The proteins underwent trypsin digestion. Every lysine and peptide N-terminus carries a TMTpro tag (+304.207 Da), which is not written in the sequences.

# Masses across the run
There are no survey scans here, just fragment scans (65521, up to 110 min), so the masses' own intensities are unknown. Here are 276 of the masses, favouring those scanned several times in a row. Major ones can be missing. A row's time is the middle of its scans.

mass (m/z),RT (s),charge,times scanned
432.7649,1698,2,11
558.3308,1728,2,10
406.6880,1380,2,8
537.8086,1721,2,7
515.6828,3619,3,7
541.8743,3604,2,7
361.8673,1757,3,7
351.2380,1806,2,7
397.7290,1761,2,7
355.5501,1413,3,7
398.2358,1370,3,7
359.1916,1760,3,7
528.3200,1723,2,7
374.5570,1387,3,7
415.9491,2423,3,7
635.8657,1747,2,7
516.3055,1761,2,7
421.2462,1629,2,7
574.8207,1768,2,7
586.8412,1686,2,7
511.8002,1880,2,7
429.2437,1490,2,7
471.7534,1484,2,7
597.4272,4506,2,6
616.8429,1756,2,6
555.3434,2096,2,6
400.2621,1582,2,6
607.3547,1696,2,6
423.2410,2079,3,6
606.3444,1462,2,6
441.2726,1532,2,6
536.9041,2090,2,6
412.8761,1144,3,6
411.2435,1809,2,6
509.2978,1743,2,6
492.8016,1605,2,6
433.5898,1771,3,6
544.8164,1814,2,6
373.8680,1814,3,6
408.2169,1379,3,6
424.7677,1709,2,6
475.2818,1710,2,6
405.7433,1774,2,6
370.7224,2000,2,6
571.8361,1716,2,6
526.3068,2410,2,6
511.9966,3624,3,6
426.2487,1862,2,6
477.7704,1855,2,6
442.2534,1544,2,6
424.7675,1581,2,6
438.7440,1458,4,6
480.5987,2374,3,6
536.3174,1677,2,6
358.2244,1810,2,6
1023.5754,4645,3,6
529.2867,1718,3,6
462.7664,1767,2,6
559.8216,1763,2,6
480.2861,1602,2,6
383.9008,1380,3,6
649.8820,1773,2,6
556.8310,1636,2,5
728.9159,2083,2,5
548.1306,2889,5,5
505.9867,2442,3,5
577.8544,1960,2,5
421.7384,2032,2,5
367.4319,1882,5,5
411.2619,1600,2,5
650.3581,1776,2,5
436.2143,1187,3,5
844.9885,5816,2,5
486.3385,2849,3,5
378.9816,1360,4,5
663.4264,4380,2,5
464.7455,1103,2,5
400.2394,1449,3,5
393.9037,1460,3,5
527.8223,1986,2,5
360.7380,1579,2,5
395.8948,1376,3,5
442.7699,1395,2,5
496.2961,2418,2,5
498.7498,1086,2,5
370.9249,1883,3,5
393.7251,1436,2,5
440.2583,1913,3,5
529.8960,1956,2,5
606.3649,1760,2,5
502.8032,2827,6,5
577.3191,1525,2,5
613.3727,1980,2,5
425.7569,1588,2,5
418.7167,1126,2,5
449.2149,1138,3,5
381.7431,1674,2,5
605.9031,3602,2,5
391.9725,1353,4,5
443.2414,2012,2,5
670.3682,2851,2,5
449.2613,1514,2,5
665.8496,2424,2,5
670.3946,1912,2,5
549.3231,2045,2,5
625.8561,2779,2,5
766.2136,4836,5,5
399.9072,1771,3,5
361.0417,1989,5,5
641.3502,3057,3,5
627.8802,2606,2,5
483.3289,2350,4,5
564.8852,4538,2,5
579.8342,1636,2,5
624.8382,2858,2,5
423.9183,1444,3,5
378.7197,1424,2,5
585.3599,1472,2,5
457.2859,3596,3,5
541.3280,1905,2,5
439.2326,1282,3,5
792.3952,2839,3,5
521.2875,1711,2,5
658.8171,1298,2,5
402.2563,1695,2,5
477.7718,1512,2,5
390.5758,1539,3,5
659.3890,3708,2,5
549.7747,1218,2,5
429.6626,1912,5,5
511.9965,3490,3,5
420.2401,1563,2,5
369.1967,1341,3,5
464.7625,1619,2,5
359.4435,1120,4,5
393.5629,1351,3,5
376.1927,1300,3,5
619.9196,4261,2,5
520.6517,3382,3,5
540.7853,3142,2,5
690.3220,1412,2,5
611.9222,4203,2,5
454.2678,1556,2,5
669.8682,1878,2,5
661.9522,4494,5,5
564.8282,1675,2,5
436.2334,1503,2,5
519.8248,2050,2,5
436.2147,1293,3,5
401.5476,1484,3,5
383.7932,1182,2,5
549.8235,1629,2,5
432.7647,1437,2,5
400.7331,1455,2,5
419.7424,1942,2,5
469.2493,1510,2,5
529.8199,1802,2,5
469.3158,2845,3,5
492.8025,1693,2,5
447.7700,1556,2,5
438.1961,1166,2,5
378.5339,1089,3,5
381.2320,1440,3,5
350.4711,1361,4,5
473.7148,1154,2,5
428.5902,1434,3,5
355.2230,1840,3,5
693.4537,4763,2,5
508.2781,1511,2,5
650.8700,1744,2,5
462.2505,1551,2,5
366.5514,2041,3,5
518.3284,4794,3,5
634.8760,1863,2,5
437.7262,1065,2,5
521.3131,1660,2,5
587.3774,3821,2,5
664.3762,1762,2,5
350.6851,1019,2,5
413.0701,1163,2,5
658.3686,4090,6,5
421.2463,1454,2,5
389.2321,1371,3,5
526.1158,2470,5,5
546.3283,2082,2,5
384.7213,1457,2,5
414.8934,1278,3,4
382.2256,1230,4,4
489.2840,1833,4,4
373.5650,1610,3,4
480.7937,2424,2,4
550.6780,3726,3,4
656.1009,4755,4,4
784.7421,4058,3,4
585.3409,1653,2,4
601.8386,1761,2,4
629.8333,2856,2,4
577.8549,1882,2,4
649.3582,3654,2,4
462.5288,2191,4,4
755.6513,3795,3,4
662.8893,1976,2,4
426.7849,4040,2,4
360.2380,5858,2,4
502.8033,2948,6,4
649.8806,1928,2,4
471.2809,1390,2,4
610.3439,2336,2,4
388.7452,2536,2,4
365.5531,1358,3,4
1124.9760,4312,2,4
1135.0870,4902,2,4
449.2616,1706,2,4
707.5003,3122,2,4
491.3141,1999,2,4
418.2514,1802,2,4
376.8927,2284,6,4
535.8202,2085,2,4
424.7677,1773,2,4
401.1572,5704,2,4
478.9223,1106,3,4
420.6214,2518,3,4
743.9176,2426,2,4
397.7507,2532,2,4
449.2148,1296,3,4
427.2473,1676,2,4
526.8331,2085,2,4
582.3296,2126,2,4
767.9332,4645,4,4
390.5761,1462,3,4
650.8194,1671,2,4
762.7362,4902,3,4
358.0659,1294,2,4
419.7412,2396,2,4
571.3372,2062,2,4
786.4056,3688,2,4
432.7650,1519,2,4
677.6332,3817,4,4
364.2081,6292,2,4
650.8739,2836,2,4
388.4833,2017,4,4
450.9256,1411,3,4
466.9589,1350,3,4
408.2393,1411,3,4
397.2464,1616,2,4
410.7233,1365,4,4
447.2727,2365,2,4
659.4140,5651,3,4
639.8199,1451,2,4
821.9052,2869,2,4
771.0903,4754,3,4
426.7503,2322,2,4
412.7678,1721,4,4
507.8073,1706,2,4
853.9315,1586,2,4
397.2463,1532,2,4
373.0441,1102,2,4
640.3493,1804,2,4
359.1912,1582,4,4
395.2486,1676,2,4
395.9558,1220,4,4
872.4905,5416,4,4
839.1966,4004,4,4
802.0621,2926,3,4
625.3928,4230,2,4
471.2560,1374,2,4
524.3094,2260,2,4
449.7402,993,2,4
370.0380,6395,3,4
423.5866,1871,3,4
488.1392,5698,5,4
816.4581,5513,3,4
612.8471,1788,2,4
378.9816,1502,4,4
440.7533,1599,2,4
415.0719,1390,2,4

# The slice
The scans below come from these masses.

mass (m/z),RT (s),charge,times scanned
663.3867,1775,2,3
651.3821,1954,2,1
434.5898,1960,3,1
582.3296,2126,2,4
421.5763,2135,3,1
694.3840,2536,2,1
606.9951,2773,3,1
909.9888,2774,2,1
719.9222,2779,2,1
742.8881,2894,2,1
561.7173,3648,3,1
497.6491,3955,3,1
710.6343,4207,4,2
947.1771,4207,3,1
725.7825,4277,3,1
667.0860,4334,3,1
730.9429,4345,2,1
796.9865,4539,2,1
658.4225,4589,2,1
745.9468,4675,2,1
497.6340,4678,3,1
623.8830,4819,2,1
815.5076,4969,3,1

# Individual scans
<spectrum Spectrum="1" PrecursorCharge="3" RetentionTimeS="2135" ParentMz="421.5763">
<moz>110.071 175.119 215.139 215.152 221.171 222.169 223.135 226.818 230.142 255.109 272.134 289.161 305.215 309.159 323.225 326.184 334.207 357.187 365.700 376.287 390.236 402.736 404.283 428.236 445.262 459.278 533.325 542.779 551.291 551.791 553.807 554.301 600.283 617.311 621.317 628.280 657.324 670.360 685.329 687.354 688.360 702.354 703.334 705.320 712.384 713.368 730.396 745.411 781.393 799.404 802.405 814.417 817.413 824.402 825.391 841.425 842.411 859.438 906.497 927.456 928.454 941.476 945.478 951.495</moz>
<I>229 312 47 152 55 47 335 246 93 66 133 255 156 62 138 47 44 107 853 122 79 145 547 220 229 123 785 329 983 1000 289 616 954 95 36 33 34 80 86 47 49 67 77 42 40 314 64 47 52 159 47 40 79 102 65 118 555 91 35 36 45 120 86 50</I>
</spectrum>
Labelled peaks: [(175.119, "y1"), (223.135, "y3++"), (272.134, "y2-NH3"), (289.161, "y2"), (305.215, "tag ion"), (309.159, "y5++"), (357.187, "y6-NH3++"), (365.700, "y6++"), (376.287, "a1"), (404.283, "b1"), (428.236, "y3-NH3"), (445.262, "y3"), (533.325, "b2"), (600.283, "y5-NH3"), (617.311, "y5"), (712.384, "y6-H2O"), (713.368, "y6-NH3"), (730.396, "y6"), (841.425, "y7-H2O"), (842.411, "y7-NH3"), (859.438, "y7")]
Candidate peptides:
- VEIGDRNR (99%)

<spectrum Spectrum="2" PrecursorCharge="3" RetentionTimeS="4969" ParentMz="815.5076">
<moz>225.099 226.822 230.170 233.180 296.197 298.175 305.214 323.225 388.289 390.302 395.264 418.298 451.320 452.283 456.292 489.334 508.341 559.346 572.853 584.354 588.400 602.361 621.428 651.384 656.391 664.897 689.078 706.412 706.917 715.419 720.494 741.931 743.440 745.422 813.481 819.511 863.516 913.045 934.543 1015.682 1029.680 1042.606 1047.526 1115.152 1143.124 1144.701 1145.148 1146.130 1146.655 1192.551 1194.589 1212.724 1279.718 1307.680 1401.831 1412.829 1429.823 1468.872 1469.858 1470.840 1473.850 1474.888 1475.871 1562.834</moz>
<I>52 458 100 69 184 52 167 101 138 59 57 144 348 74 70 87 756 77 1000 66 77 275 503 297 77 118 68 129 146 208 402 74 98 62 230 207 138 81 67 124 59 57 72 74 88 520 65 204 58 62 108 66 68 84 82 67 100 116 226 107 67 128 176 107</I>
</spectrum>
Labelled peaks: [(296.197, "PVV internal"), (298.175, "TPV internal"), (305.214, "tag ion"), (395.264, "PVVV internal"), (451.320, "y1"), (508.341, "y2"), (572.853, "b8++"), (621.428, "y3"), (664.897, "b10++"), (706.412, "b11-H2O++"), (706.917, "b11-H2O++ isotope"), (715.419, "b11++"), (720.494, "y4"), (813.481, "b13++"), (1015.682, "y7"), (1029.680, "b7"), (1144.701, "b8"), (1401.831, "a11"), (1429.823, "b11")]
Candidate peptides:
- RLSLVGVDPSTPVVVLGK (99%)

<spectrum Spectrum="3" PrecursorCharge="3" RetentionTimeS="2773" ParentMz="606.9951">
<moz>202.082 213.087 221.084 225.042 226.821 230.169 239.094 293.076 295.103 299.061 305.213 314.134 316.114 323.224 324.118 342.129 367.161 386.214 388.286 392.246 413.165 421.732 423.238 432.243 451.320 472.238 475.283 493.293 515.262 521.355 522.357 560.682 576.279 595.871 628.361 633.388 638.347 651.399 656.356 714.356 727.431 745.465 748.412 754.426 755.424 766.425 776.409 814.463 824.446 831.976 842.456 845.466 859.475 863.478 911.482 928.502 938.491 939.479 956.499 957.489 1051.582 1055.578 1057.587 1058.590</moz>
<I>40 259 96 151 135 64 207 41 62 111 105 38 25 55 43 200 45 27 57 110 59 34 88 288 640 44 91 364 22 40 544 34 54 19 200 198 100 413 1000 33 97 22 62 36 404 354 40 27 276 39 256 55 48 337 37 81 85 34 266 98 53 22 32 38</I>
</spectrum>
Labelled peaks: [(202.082, "SN internal"), (213.087, "PD internal"), (305.213, "tag ion"), (316.114, "DEA internal"), (324.118, "PDE-H2O internal"), (342.129, "PDE internal"), (392.246, "b1"), (413.165, "PDEA internal"), (423.238, "y5-H2O++"), (432.243, "y5++"), (451.320, "y1"), (475.283, "b2-H2O"), (493.293, "b2"), (522.357, "y2"), (628.361, "a3"), (633.388, "y3-H2O"), (638.347, "b3-H2O"), (651.399, "y3"), (656.356, "b3"), (727.431, "a4"), (748.412, "y4-H2O"), (755.424, "b4"), (766.425, "y4"), (814.463, "a5"), (824.446, "b5-H2O"), (842.456, "b5"), (845.466, "y5-H2O"), (863.478, "y5"), (928.502, "a6"), (938.491, "b6-H2O"), (939.479, "b6-NH3"), (956.499, "b6")]
Candidate peptides:
- STYVSNPDEAK (99%)

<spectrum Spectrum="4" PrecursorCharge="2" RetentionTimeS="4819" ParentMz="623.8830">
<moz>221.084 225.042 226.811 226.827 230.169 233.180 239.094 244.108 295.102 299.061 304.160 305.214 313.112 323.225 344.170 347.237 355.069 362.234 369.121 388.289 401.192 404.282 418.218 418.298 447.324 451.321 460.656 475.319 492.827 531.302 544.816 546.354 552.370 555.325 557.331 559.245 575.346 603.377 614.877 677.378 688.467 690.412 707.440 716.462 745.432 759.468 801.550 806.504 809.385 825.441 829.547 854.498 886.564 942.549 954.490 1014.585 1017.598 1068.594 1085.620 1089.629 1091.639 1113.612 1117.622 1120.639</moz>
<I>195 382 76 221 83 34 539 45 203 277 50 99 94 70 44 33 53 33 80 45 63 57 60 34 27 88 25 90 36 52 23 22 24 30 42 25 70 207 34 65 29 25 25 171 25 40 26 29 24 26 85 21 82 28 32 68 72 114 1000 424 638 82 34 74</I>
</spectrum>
Labelled peaks: [(305.214, "tag ion"), (344.170, "y2-NH3"), (362.234, "b1"), (401.192, "y3-NH3"), (418.218, "y3"), (447.324, "a2"), (475.319, "b2"), (531.302, "y4"), (603.377, "b3"), (614.877, "precursor-H2O++"), (688.467, "a4"), (716.462, "b4"), (801.550, "a5"), (829.547, "b5"), (886.564, "b6")]
Candidate peptides:
- GLQLIGWR (90%)

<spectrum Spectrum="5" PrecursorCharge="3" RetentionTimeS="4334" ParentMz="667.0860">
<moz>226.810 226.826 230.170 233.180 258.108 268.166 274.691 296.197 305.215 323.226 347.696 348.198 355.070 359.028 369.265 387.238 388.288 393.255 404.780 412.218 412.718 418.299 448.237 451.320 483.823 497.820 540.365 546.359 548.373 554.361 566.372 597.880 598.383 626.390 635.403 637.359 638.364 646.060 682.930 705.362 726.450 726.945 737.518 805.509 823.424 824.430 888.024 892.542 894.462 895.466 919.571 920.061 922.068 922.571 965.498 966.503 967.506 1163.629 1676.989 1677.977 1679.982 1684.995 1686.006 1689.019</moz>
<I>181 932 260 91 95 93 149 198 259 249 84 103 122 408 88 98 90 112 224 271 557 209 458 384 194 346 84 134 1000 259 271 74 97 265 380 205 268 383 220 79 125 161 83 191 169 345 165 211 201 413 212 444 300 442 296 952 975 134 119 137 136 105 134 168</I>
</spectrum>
Labelled peaks: [(274.691, "y2++"), (305.215, "tag ion"), (369.265, "b1++"), (404.780, "b2++"), (451.320, "y1"), (497.820, "b3++"), (548.373, "y2"), (554.361, "b4++"), (597.880, "b5++"), (598.383, "b5++ isotope"), (626.390, "b6++"), (635.403, "y3"), (682.930, "b7++"), (726.450, "b8++"), (726.945, "b8++ isotope"), (737.518, "b1"), (805.509, "y5"), (892.542, "y6")]
Candidate peptides:
- KAWLSGLSPK (99%)

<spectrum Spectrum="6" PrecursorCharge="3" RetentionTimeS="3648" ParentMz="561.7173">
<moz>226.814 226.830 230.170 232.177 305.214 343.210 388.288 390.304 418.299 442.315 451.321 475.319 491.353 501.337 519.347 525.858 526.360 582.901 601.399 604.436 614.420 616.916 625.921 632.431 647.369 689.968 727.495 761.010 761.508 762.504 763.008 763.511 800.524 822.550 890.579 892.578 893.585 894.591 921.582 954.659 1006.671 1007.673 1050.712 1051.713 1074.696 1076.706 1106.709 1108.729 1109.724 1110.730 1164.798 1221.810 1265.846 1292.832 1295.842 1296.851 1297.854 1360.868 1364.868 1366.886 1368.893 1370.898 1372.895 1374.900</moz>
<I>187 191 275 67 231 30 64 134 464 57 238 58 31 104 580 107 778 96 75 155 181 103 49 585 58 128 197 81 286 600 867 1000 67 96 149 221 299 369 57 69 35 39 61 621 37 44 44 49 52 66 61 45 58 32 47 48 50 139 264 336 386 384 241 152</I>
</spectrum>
Labelled peaks: [(305.214, "tag ion"), (390.304, "a1"), (418.299, "b1"), (442.315, "y2++"), (451.321, "y1"), (491.353, "a2"), (501.337, "b2-H2O"), (519.347, "b2"), (526.360, "y4++"), (582.901, "y5++"), (601.399, "PAK internal"), (604.436, "a3"), (614.420, "b3-H2O"), (616.916, "b6++"), (632.431, "b3"), (800.524, "b5"), (954.659, "y3"), (1051.713, "y4"), (1164.798, "y5"), (1265.846, "y6")]
Candidate peptides:
- LTIPAKK (99%)

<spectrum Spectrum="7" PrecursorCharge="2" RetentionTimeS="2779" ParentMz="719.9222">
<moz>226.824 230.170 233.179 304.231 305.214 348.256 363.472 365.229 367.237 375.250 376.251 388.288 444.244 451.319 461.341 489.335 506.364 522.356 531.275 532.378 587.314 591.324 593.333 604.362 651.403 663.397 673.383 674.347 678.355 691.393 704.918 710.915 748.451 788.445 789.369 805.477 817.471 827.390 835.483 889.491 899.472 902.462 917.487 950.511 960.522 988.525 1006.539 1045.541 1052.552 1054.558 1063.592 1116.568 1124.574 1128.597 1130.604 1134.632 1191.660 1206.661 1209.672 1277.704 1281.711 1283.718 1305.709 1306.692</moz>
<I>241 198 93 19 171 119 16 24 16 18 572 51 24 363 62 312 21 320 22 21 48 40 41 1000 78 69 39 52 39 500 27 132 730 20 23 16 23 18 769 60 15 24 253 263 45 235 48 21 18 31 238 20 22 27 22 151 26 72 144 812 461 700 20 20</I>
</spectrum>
Labelled peaks: [(305.214, "tag ion"), (348.256, "a1"), (376.251, "b1"), (451.319, "y1"), (461.341, "a2"), (489.335, "b2"), (522.356, "y2"), (604.362, "b3"), (651.403, "y3"), (663.397, "a4"), (673.383, "b4-H2O"), (691.393, "b4"), (710.915, "precursor-H2O++"), (748.451, "y4"), (788.445, "b5"), (817.471, "y5-H2O"), (835.483, "y5"), (889.491, "a6"), (899.472, "b6-H2O"), (917.487, "b6"), (950.511, "y6"), (988.525, "b7"), (1063.592, "y7")]
Candidate peptides:
- AIDSPEAK (99%)

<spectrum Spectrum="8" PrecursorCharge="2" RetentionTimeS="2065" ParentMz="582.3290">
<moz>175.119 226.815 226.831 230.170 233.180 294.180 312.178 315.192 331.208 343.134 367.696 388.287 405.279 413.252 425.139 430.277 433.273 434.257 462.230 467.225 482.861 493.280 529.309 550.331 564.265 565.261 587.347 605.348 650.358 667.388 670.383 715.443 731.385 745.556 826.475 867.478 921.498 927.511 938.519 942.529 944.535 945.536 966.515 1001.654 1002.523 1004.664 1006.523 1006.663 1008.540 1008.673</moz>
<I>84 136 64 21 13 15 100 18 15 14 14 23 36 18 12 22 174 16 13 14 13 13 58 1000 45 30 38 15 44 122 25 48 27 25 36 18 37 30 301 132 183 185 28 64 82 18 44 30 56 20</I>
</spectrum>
Labelled peaks: [(175.119, "y1"), (331.208, "y3"), (405.279, "a1"), (413.252, "y4-NH3"), (430.277, "y4"), (433.273, "b1"), (550.331, "precursor-CH4SO++"), (587.347, "b3"), (667.388, "y7-CH4SO"), (670.383, "b4-CH4SO"), (731.385, "y7"), (826.475, "b6-CH4SO")]
Candidate peptides:
- QPGM[+15.9949]VGVR (90%)

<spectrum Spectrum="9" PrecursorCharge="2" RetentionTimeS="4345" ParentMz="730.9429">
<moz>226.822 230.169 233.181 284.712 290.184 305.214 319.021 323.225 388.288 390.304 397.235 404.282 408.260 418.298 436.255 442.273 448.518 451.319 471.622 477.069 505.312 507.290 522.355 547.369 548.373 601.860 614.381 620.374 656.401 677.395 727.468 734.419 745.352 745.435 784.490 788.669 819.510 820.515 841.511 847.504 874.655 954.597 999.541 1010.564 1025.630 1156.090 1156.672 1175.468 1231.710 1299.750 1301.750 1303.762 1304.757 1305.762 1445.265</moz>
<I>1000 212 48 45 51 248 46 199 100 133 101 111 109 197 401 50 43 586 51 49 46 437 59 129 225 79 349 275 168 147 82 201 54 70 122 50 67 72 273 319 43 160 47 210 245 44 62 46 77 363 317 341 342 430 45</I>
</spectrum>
Labelled peaks: [(305.214, "tag ion"), (408.260, "a1"), (436.255, "b1"), (451.319, "y1"), (507.290, "b2"), (614.381, "y2"), (620.374, "b3"), (677.395, "b4"), (727.468, "y3"), (734.419, "b5"), (784.490, "y4"), (819.510, "a6"), (841.511, "y5"), (847.504, "b6"), (954.597, "y6"), (1010.564, "b7"), (1025.630, "y7")]
Candidate peptides:
- MALGGLYK (99%)

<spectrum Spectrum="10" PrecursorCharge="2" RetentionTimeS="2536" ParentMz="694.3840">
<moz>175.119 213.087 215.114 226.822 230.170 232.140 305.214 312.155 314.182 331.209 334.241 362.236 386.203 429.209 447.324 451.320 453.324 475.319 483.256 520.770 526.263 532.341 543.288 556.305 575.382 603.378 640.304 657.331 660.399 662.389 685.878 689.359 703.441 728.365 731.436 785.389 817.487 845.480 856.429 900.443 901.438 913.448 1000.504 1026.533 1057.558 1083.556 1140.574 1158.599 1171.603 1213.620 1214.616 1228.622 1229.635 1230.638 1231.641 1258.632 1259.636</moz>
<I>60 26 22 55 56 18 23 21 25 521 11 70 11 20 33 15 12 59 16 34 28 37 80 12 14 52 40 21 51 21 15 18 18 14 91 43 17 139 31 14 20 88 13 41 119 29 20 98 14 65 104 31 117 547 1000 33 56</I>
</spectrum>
Labelled peaks: [(175.119, "y1"), (213.087, "PD internal"), (215.114, "y2-NH3"), (232.140, "y2"), (305.214, "tag ion"), (312.155, "PDV internal"), (314.182, "y3-NH3"), (331.209, "y3"), (334.241, "a1"), (362.236, "b1"), (429.209, "y4-NH3"), (447.324, "a2"), (475.319, "b2"), (526.263, "y5-NH3"), (532.341, "b3"), (543.288, "y5"), (575.382, "a4"), (603.378, "b4"), (640.304, "y6-NH3"), (657.331, "y6"), (660.399, "b5"), (703.441, "a6"), (728.365, "y7"), (731.436, "b6"), (785.389, "y8"), (817.487, "a7"), (845.480, "b7"), (856.429, "y9"), (913.448, "y10"), (1026.533, "y11"), (1057.558, "b9")]
Candidate peptides:
- GLGAGANPDVGR (99%)

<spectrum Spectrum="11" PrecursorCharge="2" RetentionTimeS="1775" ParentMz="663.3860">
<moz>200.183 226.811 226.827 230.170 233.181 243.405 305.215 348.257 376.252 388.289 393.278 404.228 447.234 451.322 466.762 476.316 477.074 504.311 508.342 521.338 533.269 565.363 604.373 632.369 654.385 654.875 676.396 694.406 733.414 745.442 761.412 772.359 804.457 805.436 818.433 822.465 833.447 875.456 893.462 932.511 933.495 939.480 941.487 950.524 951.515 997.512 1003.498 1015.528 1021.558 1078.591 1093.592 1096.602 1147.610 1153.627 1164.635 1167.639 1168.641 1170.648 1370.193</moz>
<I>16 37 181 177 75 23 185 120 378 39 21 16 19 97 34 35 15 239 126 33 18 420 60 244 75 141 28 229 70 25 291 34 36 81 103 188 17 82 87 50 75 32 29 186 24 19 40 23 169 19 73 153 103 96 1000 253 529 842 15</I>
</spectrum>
Labelled peaks: [(305.215, "tag ion"), (348.257, "a1"), (376.252, "b1"), (451.322, "y1"), (466.762, "y6-H2O++"), (476.316, "a2"), (504.311, "b2"), (508.342, "y2"), (565.363, "y3"), (604.373, "a3"), (632.369, "b3"), (654.385, "precursor-H2O++"), (654.875, "precursor-NH3++"), (676.396, "y4-H2O"), (694.406, "y4"), (733.414, "a4"), (761.412, "b4"), (804.457, "y5-H2O"), (805.436, "y5-NH3"), (818.433, "b5"), (822.465, "y5"), (875.456, "b6"), (932.511, "y6-H2O"), (933.495, "y6-NH3"), (950.524, "y6")]
Candidate peptides:
- AQQEGGK (99%)

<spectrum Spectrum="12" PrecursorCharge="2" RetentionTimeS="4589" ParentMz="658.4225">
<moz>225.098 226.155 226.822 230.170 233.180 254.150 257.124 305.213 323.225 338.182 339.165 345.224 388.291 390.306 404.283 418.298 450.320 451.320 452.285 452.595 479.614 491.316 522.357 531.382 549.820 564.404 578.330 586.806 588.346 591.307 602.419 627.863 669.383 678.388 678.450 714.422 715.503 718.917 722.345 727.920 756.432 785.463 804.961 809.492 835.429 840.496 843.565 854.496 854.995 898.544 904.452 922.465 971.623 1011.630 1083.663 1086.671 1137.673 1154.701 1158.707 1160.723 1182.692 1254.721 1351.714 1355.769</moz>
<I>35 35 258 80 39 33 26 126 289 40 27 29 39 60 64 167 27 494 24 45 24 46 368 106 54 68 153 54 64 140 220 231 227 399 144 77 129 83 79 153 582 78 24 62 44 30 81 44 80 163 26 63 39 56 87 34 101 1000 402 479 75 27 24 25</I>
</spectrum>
Labelled peaks: [(305.213, "tag ion"), (345.224, "y3"), (390.306, "a1"), (418.298, "b1"), (531.382, "b2"), (602.419, "b3"), (714.422, "y6"), (715.503, "b4"), (785.463, "y7"), (843.565, "b5"), (898.544, "y8"), (971.623, "b6")]
Candidate peptides:
- LLAIQQLGR (90%)

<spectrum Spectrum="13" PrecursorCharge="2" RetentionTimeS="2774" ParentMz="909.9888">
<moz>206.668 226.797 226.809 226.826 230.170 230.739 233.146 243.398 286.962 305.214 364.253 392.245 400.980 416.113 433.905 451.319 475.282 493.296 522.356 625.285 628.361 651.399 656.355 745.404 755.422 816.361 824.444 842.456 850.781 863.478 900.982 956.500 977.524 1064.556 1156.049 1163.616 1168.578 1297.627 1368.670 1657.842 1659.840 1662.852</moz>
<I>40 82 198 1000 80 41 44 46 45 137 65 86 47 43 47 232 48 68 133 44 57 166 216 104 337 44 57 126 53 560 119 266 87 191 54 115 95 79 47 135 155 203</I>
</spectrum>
Same neutral mass as scan 3, in a different charge state and at about the same time. The peaks in common include scan 3's b3, b4, b5, b6, y1, y2, y3 and y5.
Labelled peaks: [(305.214, "tag ion"), (364.253, "a1"), (392.245, "b1"), (451.319, "y1"), (475.282, "b2-H2O"), (493.296, "b2"), (522.356, "y2"), (628.361, "a3"), (651.399, "y3"), (656.355, "b3"), (755.422, "b4"), (824.444, "b5-H2O"), (842.456, "b5"), (863.478, "y5"), (900.982, "precursor-H2O++"), (956.500, "b6"), (977.524, "y6"), (1064.556, "y7"), (1163.616, "y8"), (1168.578, "b8"), (1297.627, "b9"), (1368.670, "b10")]
Candidate peptides:
- STYVSNPDEAK (99%)

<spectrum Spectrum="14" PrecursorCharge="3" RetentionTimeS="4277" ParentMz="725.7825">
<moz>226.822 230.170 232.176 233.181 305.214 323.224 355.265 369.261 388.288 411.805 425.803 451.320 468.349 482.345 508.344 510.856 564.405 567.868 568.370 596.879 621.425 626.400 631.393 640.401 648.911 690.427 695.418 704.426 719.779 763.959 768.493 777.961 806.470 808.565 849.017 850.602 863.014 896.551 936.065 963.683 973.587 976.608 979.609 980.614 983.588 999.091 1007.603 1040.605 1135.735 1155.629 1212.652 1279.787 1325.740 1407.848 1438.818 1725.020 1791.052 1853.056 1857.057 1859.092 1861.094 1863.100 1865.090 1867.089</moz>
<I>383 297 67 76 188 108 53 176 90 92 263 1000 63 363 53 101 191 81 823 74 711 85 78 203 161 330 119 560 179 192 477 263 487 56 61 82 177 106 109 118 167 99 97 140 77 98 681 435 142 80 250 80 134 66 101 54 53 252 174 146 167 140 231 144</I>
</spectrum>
Labelled peaks: [(305.214, "tag ion"), (369.261, "b1++"), (425.803, "b2++"), (451.320, "y1"), (482.345, "b3++"), (510.856, "b4++"), (564.405, "y2"), (568.370, "b5++"), (596.879, "b6++"), (621.425, "y3"), (631.393, "b7-H2O++"), (640.401, "b7++"), (695.418, "b8-H2O++"), (704.426, "b8++"), (719.779, "precursor-H2O+++"), (768.493, "y4"), (777.961, "b9++"), (806.470, "b10++"), (850.602, "b2"), (863.014, "b11++"), (896.551, "y5"), (963.683, "b3"), (983.588, "y6"), (1040.605, "y7"), (1135.735, "b5"), (1155.629, "y8"), (1212.652, "y9"), (1279.787, "b7"), (1325.740, "y10"), (1407.848, "b8"), (1438.818, "y11"), (1725.020, "b11")]
Candidate peptides:
- KLLGDGSQFGIK (99%)

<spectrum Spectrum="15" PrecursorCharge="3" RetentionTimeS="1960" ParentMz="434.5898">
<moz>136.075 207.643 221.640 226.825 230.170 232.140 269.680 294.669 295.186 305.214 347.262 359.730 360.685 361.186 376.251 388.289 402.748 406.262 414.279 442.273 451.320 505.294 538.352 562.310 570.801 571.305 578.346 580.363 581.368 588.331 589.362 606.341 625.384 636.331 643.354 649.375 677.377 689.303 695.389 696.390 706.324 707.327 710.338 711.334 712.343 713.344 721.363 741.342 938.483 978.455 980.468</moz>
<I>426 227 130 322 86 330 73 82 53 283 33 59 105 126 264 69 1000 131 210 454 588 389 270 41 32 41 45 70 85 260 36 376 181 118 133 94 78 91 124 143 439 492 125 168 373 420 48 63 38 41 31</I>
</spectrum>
Labelled peaks: [(269.680, "y2++"), (305.214, "tag ion"), (376.251, "b1"), (451.320, "y1"), (505.294, "b2"), (538.352, "y2"), (578.346, "a3"), (588.331, "b3-H2O"), (606.341, "b3"), (625.384, "y3"), (677.377, "b4")]
Candidate peptides:
- AETASSK (98%)

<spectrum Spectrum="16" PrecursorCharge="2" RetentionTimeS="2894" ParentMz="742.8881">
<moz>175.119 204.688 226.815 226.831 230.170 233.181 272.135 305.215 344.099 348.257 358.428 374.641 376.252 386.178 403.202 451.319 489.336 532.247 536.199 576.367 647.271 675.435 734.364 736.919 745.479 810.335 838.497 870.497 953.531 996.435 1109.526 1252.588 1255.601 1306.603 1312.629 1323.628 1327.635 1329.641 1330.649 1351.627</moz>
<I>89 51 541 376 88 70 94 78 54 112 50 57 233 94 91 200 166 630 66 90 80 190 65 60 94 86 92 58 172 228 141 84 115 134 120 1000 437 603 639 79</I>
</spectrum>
Labelled peaks: [(175.119, "y1"), (272.135, "y2-NH3"), (305.215, "tag ion"), (348.257, "a1"), (376.252, "b1"), (386.178, "y3-NH3"), (403.202, "y3"), (489.336, "b2"), (532.247, "y4"), (576.367, "b3"), (647.271, "y5"), (675.435, "b4"), (734.364, "precursor-NH3++"), (810.335, "y6"), (838.497, "b5"), (953.531, "b6"), (996.435, "y8"), (1109.526, "y9")]
Candidate peptides:
- AISVYDENNR (99%)

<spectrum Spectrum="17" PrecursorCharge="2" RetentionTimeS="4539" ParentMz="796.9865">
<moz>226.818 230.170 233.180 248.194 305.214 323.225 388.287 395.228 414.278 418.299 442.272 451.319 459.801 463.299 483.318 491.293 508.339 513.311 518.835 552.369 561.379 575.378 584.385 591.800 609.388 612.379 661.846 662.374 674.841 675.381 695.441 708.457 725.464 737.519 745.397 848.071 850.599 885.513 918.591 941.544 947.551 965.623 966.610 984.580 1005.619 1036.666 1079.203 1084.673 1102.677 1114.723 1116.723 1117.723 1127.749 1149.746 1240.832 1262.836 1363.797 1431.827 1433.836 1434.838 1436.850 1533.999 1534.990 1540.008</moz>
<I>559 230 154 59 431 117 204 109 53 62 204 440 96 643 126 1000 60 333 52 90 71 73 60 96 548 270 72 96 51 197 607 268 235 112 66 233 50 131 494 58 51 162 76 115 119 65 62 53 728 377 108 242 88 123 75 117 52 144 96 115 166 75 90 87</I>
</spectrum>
Labelled peaks: [(305.214, "tag ion"), (395.228, "PSPL internal"), (451.319, "y1"), (459.801, "y6++"), (463.299, "a1"), (491.293, "b1"), (552.369, "y2"), (609.388, "y3"), (675.381, "b3"), (708.457, "y4"), (885.513, "b5"), (918.591, "y6"), (984.580, "b6"), (1005.619, "y7"), (1084.673, "y8-H2O"), (1102.677, "y8")]
Candidate peptides:
- WPSPLVGTK (99%)

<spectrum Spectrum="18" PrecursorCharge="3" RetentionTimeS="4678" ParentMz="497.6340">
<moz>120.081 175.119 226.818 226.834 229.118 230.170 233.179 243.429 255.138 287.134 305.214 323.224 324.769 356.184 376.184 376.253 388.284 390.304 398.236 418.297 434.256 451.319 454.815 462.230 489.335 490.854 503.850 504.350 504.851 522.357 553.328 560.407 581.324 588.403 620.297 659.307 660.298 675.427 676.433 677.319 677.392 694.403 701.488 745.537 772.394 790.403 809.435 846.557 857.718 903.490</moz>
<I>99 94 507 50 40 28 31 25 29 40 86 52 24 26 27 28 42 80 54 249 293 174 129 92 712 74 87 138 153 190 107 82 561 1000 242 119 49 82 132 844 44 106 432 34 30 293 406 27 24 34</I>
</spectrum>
Labelled peaks: [(175.119, "y1"), (287.134, "y2-NH3"), (305.214, "tag ion"), (390.304, "a1"), (418.297, "b1"), (462.230, "y4"), (489.335, "b2"), (560.407, "a3"), (588.403, "b3"), (620.297, "y6"), (659.307, "y7-H2O"), (660.298, "y7-NH3"), (677.319, "y7"), (701.488, "b4"), (772.394, "y8-H2O"), (790.403, "y8"), (903.490, "y9")]
Candidate peptides:
- IAVLLGGTSAER (99%)

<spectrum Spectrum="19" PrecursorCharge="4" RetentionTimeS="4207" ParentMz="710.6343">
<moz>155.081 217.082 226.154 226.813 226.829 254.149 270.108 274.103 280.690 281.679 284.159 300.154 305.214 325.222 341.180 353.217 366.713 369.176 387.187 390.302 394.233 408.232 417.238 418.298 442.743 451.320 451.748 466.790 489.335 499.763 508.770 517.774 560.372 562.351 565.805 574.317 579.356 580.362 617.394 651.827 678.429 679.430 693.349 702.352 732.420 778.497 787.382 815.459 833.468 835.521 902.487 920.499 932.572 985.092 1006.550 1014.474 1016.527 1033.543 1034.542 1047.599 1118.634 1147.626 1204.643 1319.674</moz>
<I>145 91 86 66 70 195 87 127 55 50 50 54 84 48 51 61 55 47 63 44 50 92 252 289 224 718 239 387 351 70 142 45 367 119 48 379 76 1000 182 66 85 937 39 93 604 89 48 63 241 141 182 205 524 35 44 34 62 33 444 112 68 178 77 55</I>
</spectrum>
Labelled peaks: [(155.081, "PG internal"), (217.082, "DT internal"), (254.149, "PGV internal"), (270.108, "DPG internal"), (274.103, "GDT internal"), (281.679, "y2-H2O++"), (300.154, "LAD internal"), (305.214, "tag ion"), (353.217, "PGVV internal"), (369.176, "DPGV internal"), (387.187, "LGDT internal"), (390.302, "a1"), (418.298, "b1"), (451.320, "y1"), (466.790, "y6++"), (489.335, "b2"), (560.372, "b3"), (562.351, "y2-H2O"), (580.362, "y2"), (617.394, "b4"), (679.430, "y3"), (732.420, "b5"), (778.497, "y4"), (815.459, "b6-H2O"), (833.468, "b6"), (835.521, "y5"), (902.487, "b7-H2O"), (920.499, "b7"), (932.572, "y6"), (1006.550, "a8"), (1016.527, "b8-H2O"), (1034.542, "b8"), (1047.599, "y7"), (1118.634, "y8"), (1147.626, "b9"), (1204.643, "b10"), (1319.674, "b11")]
Candidate peptides:
- IAAGDTSNLGDTSTLADPGVVEK (99%)

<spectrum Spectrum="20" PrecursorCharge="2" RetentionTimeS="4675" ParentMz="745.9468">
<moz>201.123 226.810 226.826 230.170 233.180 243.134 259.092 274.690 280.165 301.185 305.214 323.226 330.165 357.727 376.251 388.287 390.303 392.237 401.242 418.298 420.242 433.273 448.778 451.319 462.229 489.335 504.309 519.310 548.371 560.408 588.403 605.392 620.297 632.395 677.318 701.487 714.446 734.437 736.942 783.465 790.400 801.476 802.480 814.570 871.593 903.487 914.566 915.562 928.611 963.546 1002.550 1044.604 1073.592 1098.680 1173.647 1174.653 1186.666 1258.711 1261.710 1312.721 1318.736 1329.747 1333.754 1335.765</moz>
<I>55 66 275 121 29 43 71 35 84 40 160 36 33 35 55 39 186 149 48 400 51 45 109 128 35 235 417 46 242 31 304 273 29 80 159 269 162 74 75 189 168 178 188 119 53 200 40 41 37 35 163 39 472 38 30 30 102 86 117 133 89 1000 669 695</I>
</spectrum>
Same neutral mass as scan 18, in a different charge state and at about the same time. Recurring here: that scan's b2, b3, b4, y4, y6, y7, y8 and y9.
Labelled peaks: [(305.214, "tag ion"), (390.303, "a1"), (418.298, "b1"), (462.229, "y4"), (489.335, "b2"), (560.408, "a3"), (588.403, "b3"), (620.297, "y6"), (677.318, "y7"), (701.487, "b4"), (736.942, "precursor-H2O++"), (790.400, "y8"), (814.570, "b5"), (871.593, "b6"), (903.487, "y9"), (928.611, "b7"), (1002.550, "y10"), (1073.592, "y11"), (1098.680, "b9-H2O")]
Candidate peptides:
- IAVLLGGTSAER (99%)
Probable second peptide in the scan: AGAPLSIEEVDLEGPK/3 at m/z 745.09, with b2 433.273, y1 451.319, b3 504.309, y2 548.371, y3 605.392, b5 714.446, y4 734.437, b6 801.476, b7 914.566

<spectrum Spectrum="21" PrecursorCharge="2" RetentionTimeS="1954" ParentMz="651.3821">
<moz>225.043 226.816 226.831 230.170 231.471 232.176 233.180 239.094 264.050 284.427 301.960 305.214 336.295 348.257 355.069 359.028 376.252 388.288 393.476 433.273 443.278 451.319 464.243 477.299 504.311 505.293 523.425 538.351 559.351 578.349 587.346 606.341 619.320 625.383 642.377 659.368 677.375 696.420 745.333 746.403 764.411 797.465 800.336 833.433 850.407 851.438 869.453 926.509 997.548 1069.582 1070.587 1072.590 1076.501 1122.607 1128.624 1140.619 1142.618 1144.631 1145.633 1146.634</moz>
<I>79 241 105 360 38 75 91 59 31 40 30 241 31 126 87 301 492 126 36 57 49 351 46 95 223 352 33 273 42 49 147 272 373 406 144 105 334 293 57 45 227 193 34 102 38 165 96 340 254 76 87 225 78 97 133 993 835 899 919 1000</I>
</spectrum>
The same neutral mass as scan 15, at another charge and at about the same time. Recurring here: that scan's b1, b2, b3, b4, y1, y2 and y3.
Labelled peaks: [(305.214, "tag ion"), (348.257, "a1"), (376.252, "b1"), (451.319, "y1"), (477.299, "a2"), (505.293, "b2"), (538.351, "y2"), (578.349, "a3"), (606.341, "b3"), (625.383, "y3"), (642.377, "precursor-H2O++"), (659.368, "b4-H2O"), (677.375, "b4"), (696.420, "y4"), (746.403, "b5-H2O"), (764.411, "b5"), (797.465, "y5"), (833.433, "b6-H2O"), (851.438, "b6"), (926.509, "y6")]
Candidate peptides:
- AETASSK (99%)

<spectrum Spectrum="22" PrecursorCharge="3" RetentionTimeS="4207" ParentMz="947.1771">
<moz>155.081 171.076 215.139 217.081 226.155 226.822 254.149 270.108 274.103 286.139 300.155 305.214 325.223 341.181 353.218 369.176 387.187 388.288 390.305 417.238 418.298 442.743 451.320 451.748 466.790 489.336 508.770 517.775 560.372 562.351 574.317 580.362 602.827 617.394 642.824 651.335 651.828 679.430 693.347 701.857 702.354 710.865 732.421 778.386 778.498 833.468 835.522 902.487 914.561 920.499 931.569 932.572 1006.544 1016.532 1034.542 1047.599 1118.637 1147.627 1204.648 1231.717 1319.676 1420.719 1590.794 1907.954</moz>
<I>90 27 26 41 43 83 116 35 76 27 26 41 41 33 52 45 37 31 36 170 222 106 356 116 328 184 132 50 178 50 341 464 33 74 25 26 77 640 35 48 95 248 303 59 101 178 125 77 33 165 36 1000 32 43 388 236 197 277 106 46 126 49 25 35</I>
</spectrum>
Same neutral mass as scan 19, in a different charge state and at about the same time. Recurring here: that scan's y2, y3, y4, y5, y6, y6++, y7 and y8.
Labelled peaks: [(155.081, "PG internal"), (215.139, "TL internal"), (217.081, "DT internal"), (254.149, "PGV internal"), (270.108, "DPG internal"), (274.103, "GDT internal"), (286.139, "LGD internal"), (300.155, "LAD internal"), (305.214, "tag ion"), (353.218, "PGVV internal"), (369.176, "DPGV internal"), (387.187, "LGDT internal"), (390.305, "a1"), (418.298, "b1"), (451.320, "y1"), (466.790, "y6++"), (489.336, "b2"), (560.372, "b3"), (562.351, "y2-H2O"), (580.362, "y2"), (617.394, "b4"), (679.430, "y3"), (732.421, "b5"), (778.498, "y4"), (833.468, "b6"), (835.522, "y5"), (902.487, "b7-H2O"), (914.561, "y6-H2O"), (920.499, "b7"), (932.572, "y6"), (1006.544, "a8"), (1016.532, "b8-H2O"), (1034.542, "b8"), (1047.599, "y7"), (1118.637, "y8"), (1147.627, "b9"), (1204.648, "b10"), (1231.717, "y9"), (1319.676, "b11"), (1420.719, "b12"), (1590.794, "b14-H2O"), (1907.954, "b17")]
Candidate peptides:
- IAAGDTSNLGDTSTLADPGVVEK (99%)

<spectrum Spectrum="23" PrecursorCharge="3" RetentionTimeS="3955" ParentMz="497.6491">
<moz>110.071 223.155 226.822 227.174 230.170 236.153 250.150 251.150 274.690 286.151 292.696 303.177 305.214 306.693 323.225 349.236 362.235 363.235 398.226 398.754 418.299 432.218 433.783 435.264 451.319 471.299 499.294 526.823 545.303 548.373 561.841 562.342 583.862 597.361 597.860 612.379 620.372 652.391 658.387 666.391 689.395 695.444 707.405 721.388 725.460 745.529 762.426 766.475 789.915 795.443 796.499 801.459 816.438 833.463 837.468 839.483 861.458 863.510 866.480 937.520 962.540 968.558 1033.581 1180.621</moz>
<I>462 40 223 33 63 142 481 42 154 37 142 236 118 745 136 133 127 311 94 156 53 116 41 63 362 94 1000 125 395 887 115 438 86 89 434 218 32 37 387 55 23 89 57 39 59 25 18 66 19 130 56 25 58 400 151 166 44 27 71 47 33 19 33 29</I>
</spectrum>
Labelled peaks: [(110.071, "imm H"), (223.155, "HL-CO internal"), (227.174, "LL internal"), (250.150, "b2++"), (251.150, "HL internal"), (274.690, "y2++"), (305.214, "tag ion"), (306.693, "b3++"), (362.235, "b1"), (363.235, "b4++"), (398.754, "b5++"), (451.319, "y1"), (471.299, "a2"), (499.294, "b2"), (548.373, "y2"), (612.379, "b3"), (695.444, "y3"), (725.460, "b4"), (766.475, "y4"), (796.499, "b5")]
Candidate peptides:
- GHLLAFPK (99%)

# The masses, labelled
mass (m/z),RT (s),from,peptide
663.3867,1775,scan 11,AQQEGGK
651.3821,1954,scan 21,AETASSK
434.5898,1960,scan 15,AETASSK
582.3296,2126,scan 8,QPGM[+15.9949]VGVR
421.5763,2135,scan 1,VEIGDRNR
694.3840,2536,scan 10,GLGAGANPDVGR
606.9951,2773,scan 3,STYVSNPDEAK
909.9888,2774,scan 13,STYVSNPDEAK
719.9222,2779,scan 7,AIDSPEAK
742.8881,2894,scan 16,AISVYDENNR
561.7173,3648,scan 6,LTIPAKK
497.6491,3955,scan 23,GHLLAFPK
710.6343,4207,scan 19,IAAGDTSNLGDTSTLADPGVVEK
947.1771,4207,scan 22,IAAGDTSNLGDTSTLADPGVVEK
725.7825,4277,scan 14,KLLGDGSQFGIK
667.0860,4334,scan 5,KAWLSGLSPK
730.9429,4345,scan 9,MALGGLYK
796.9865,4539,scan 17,WPSPLVGTK
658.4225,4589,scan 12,LLAIQQLGR
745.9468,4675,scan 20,IAVLLGGTSAER
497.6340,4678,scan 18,IAVLLGGTSAER
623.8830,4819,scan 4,GLQLIGWR
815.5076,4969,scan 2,RLSLVGVDPSTPVVVLGK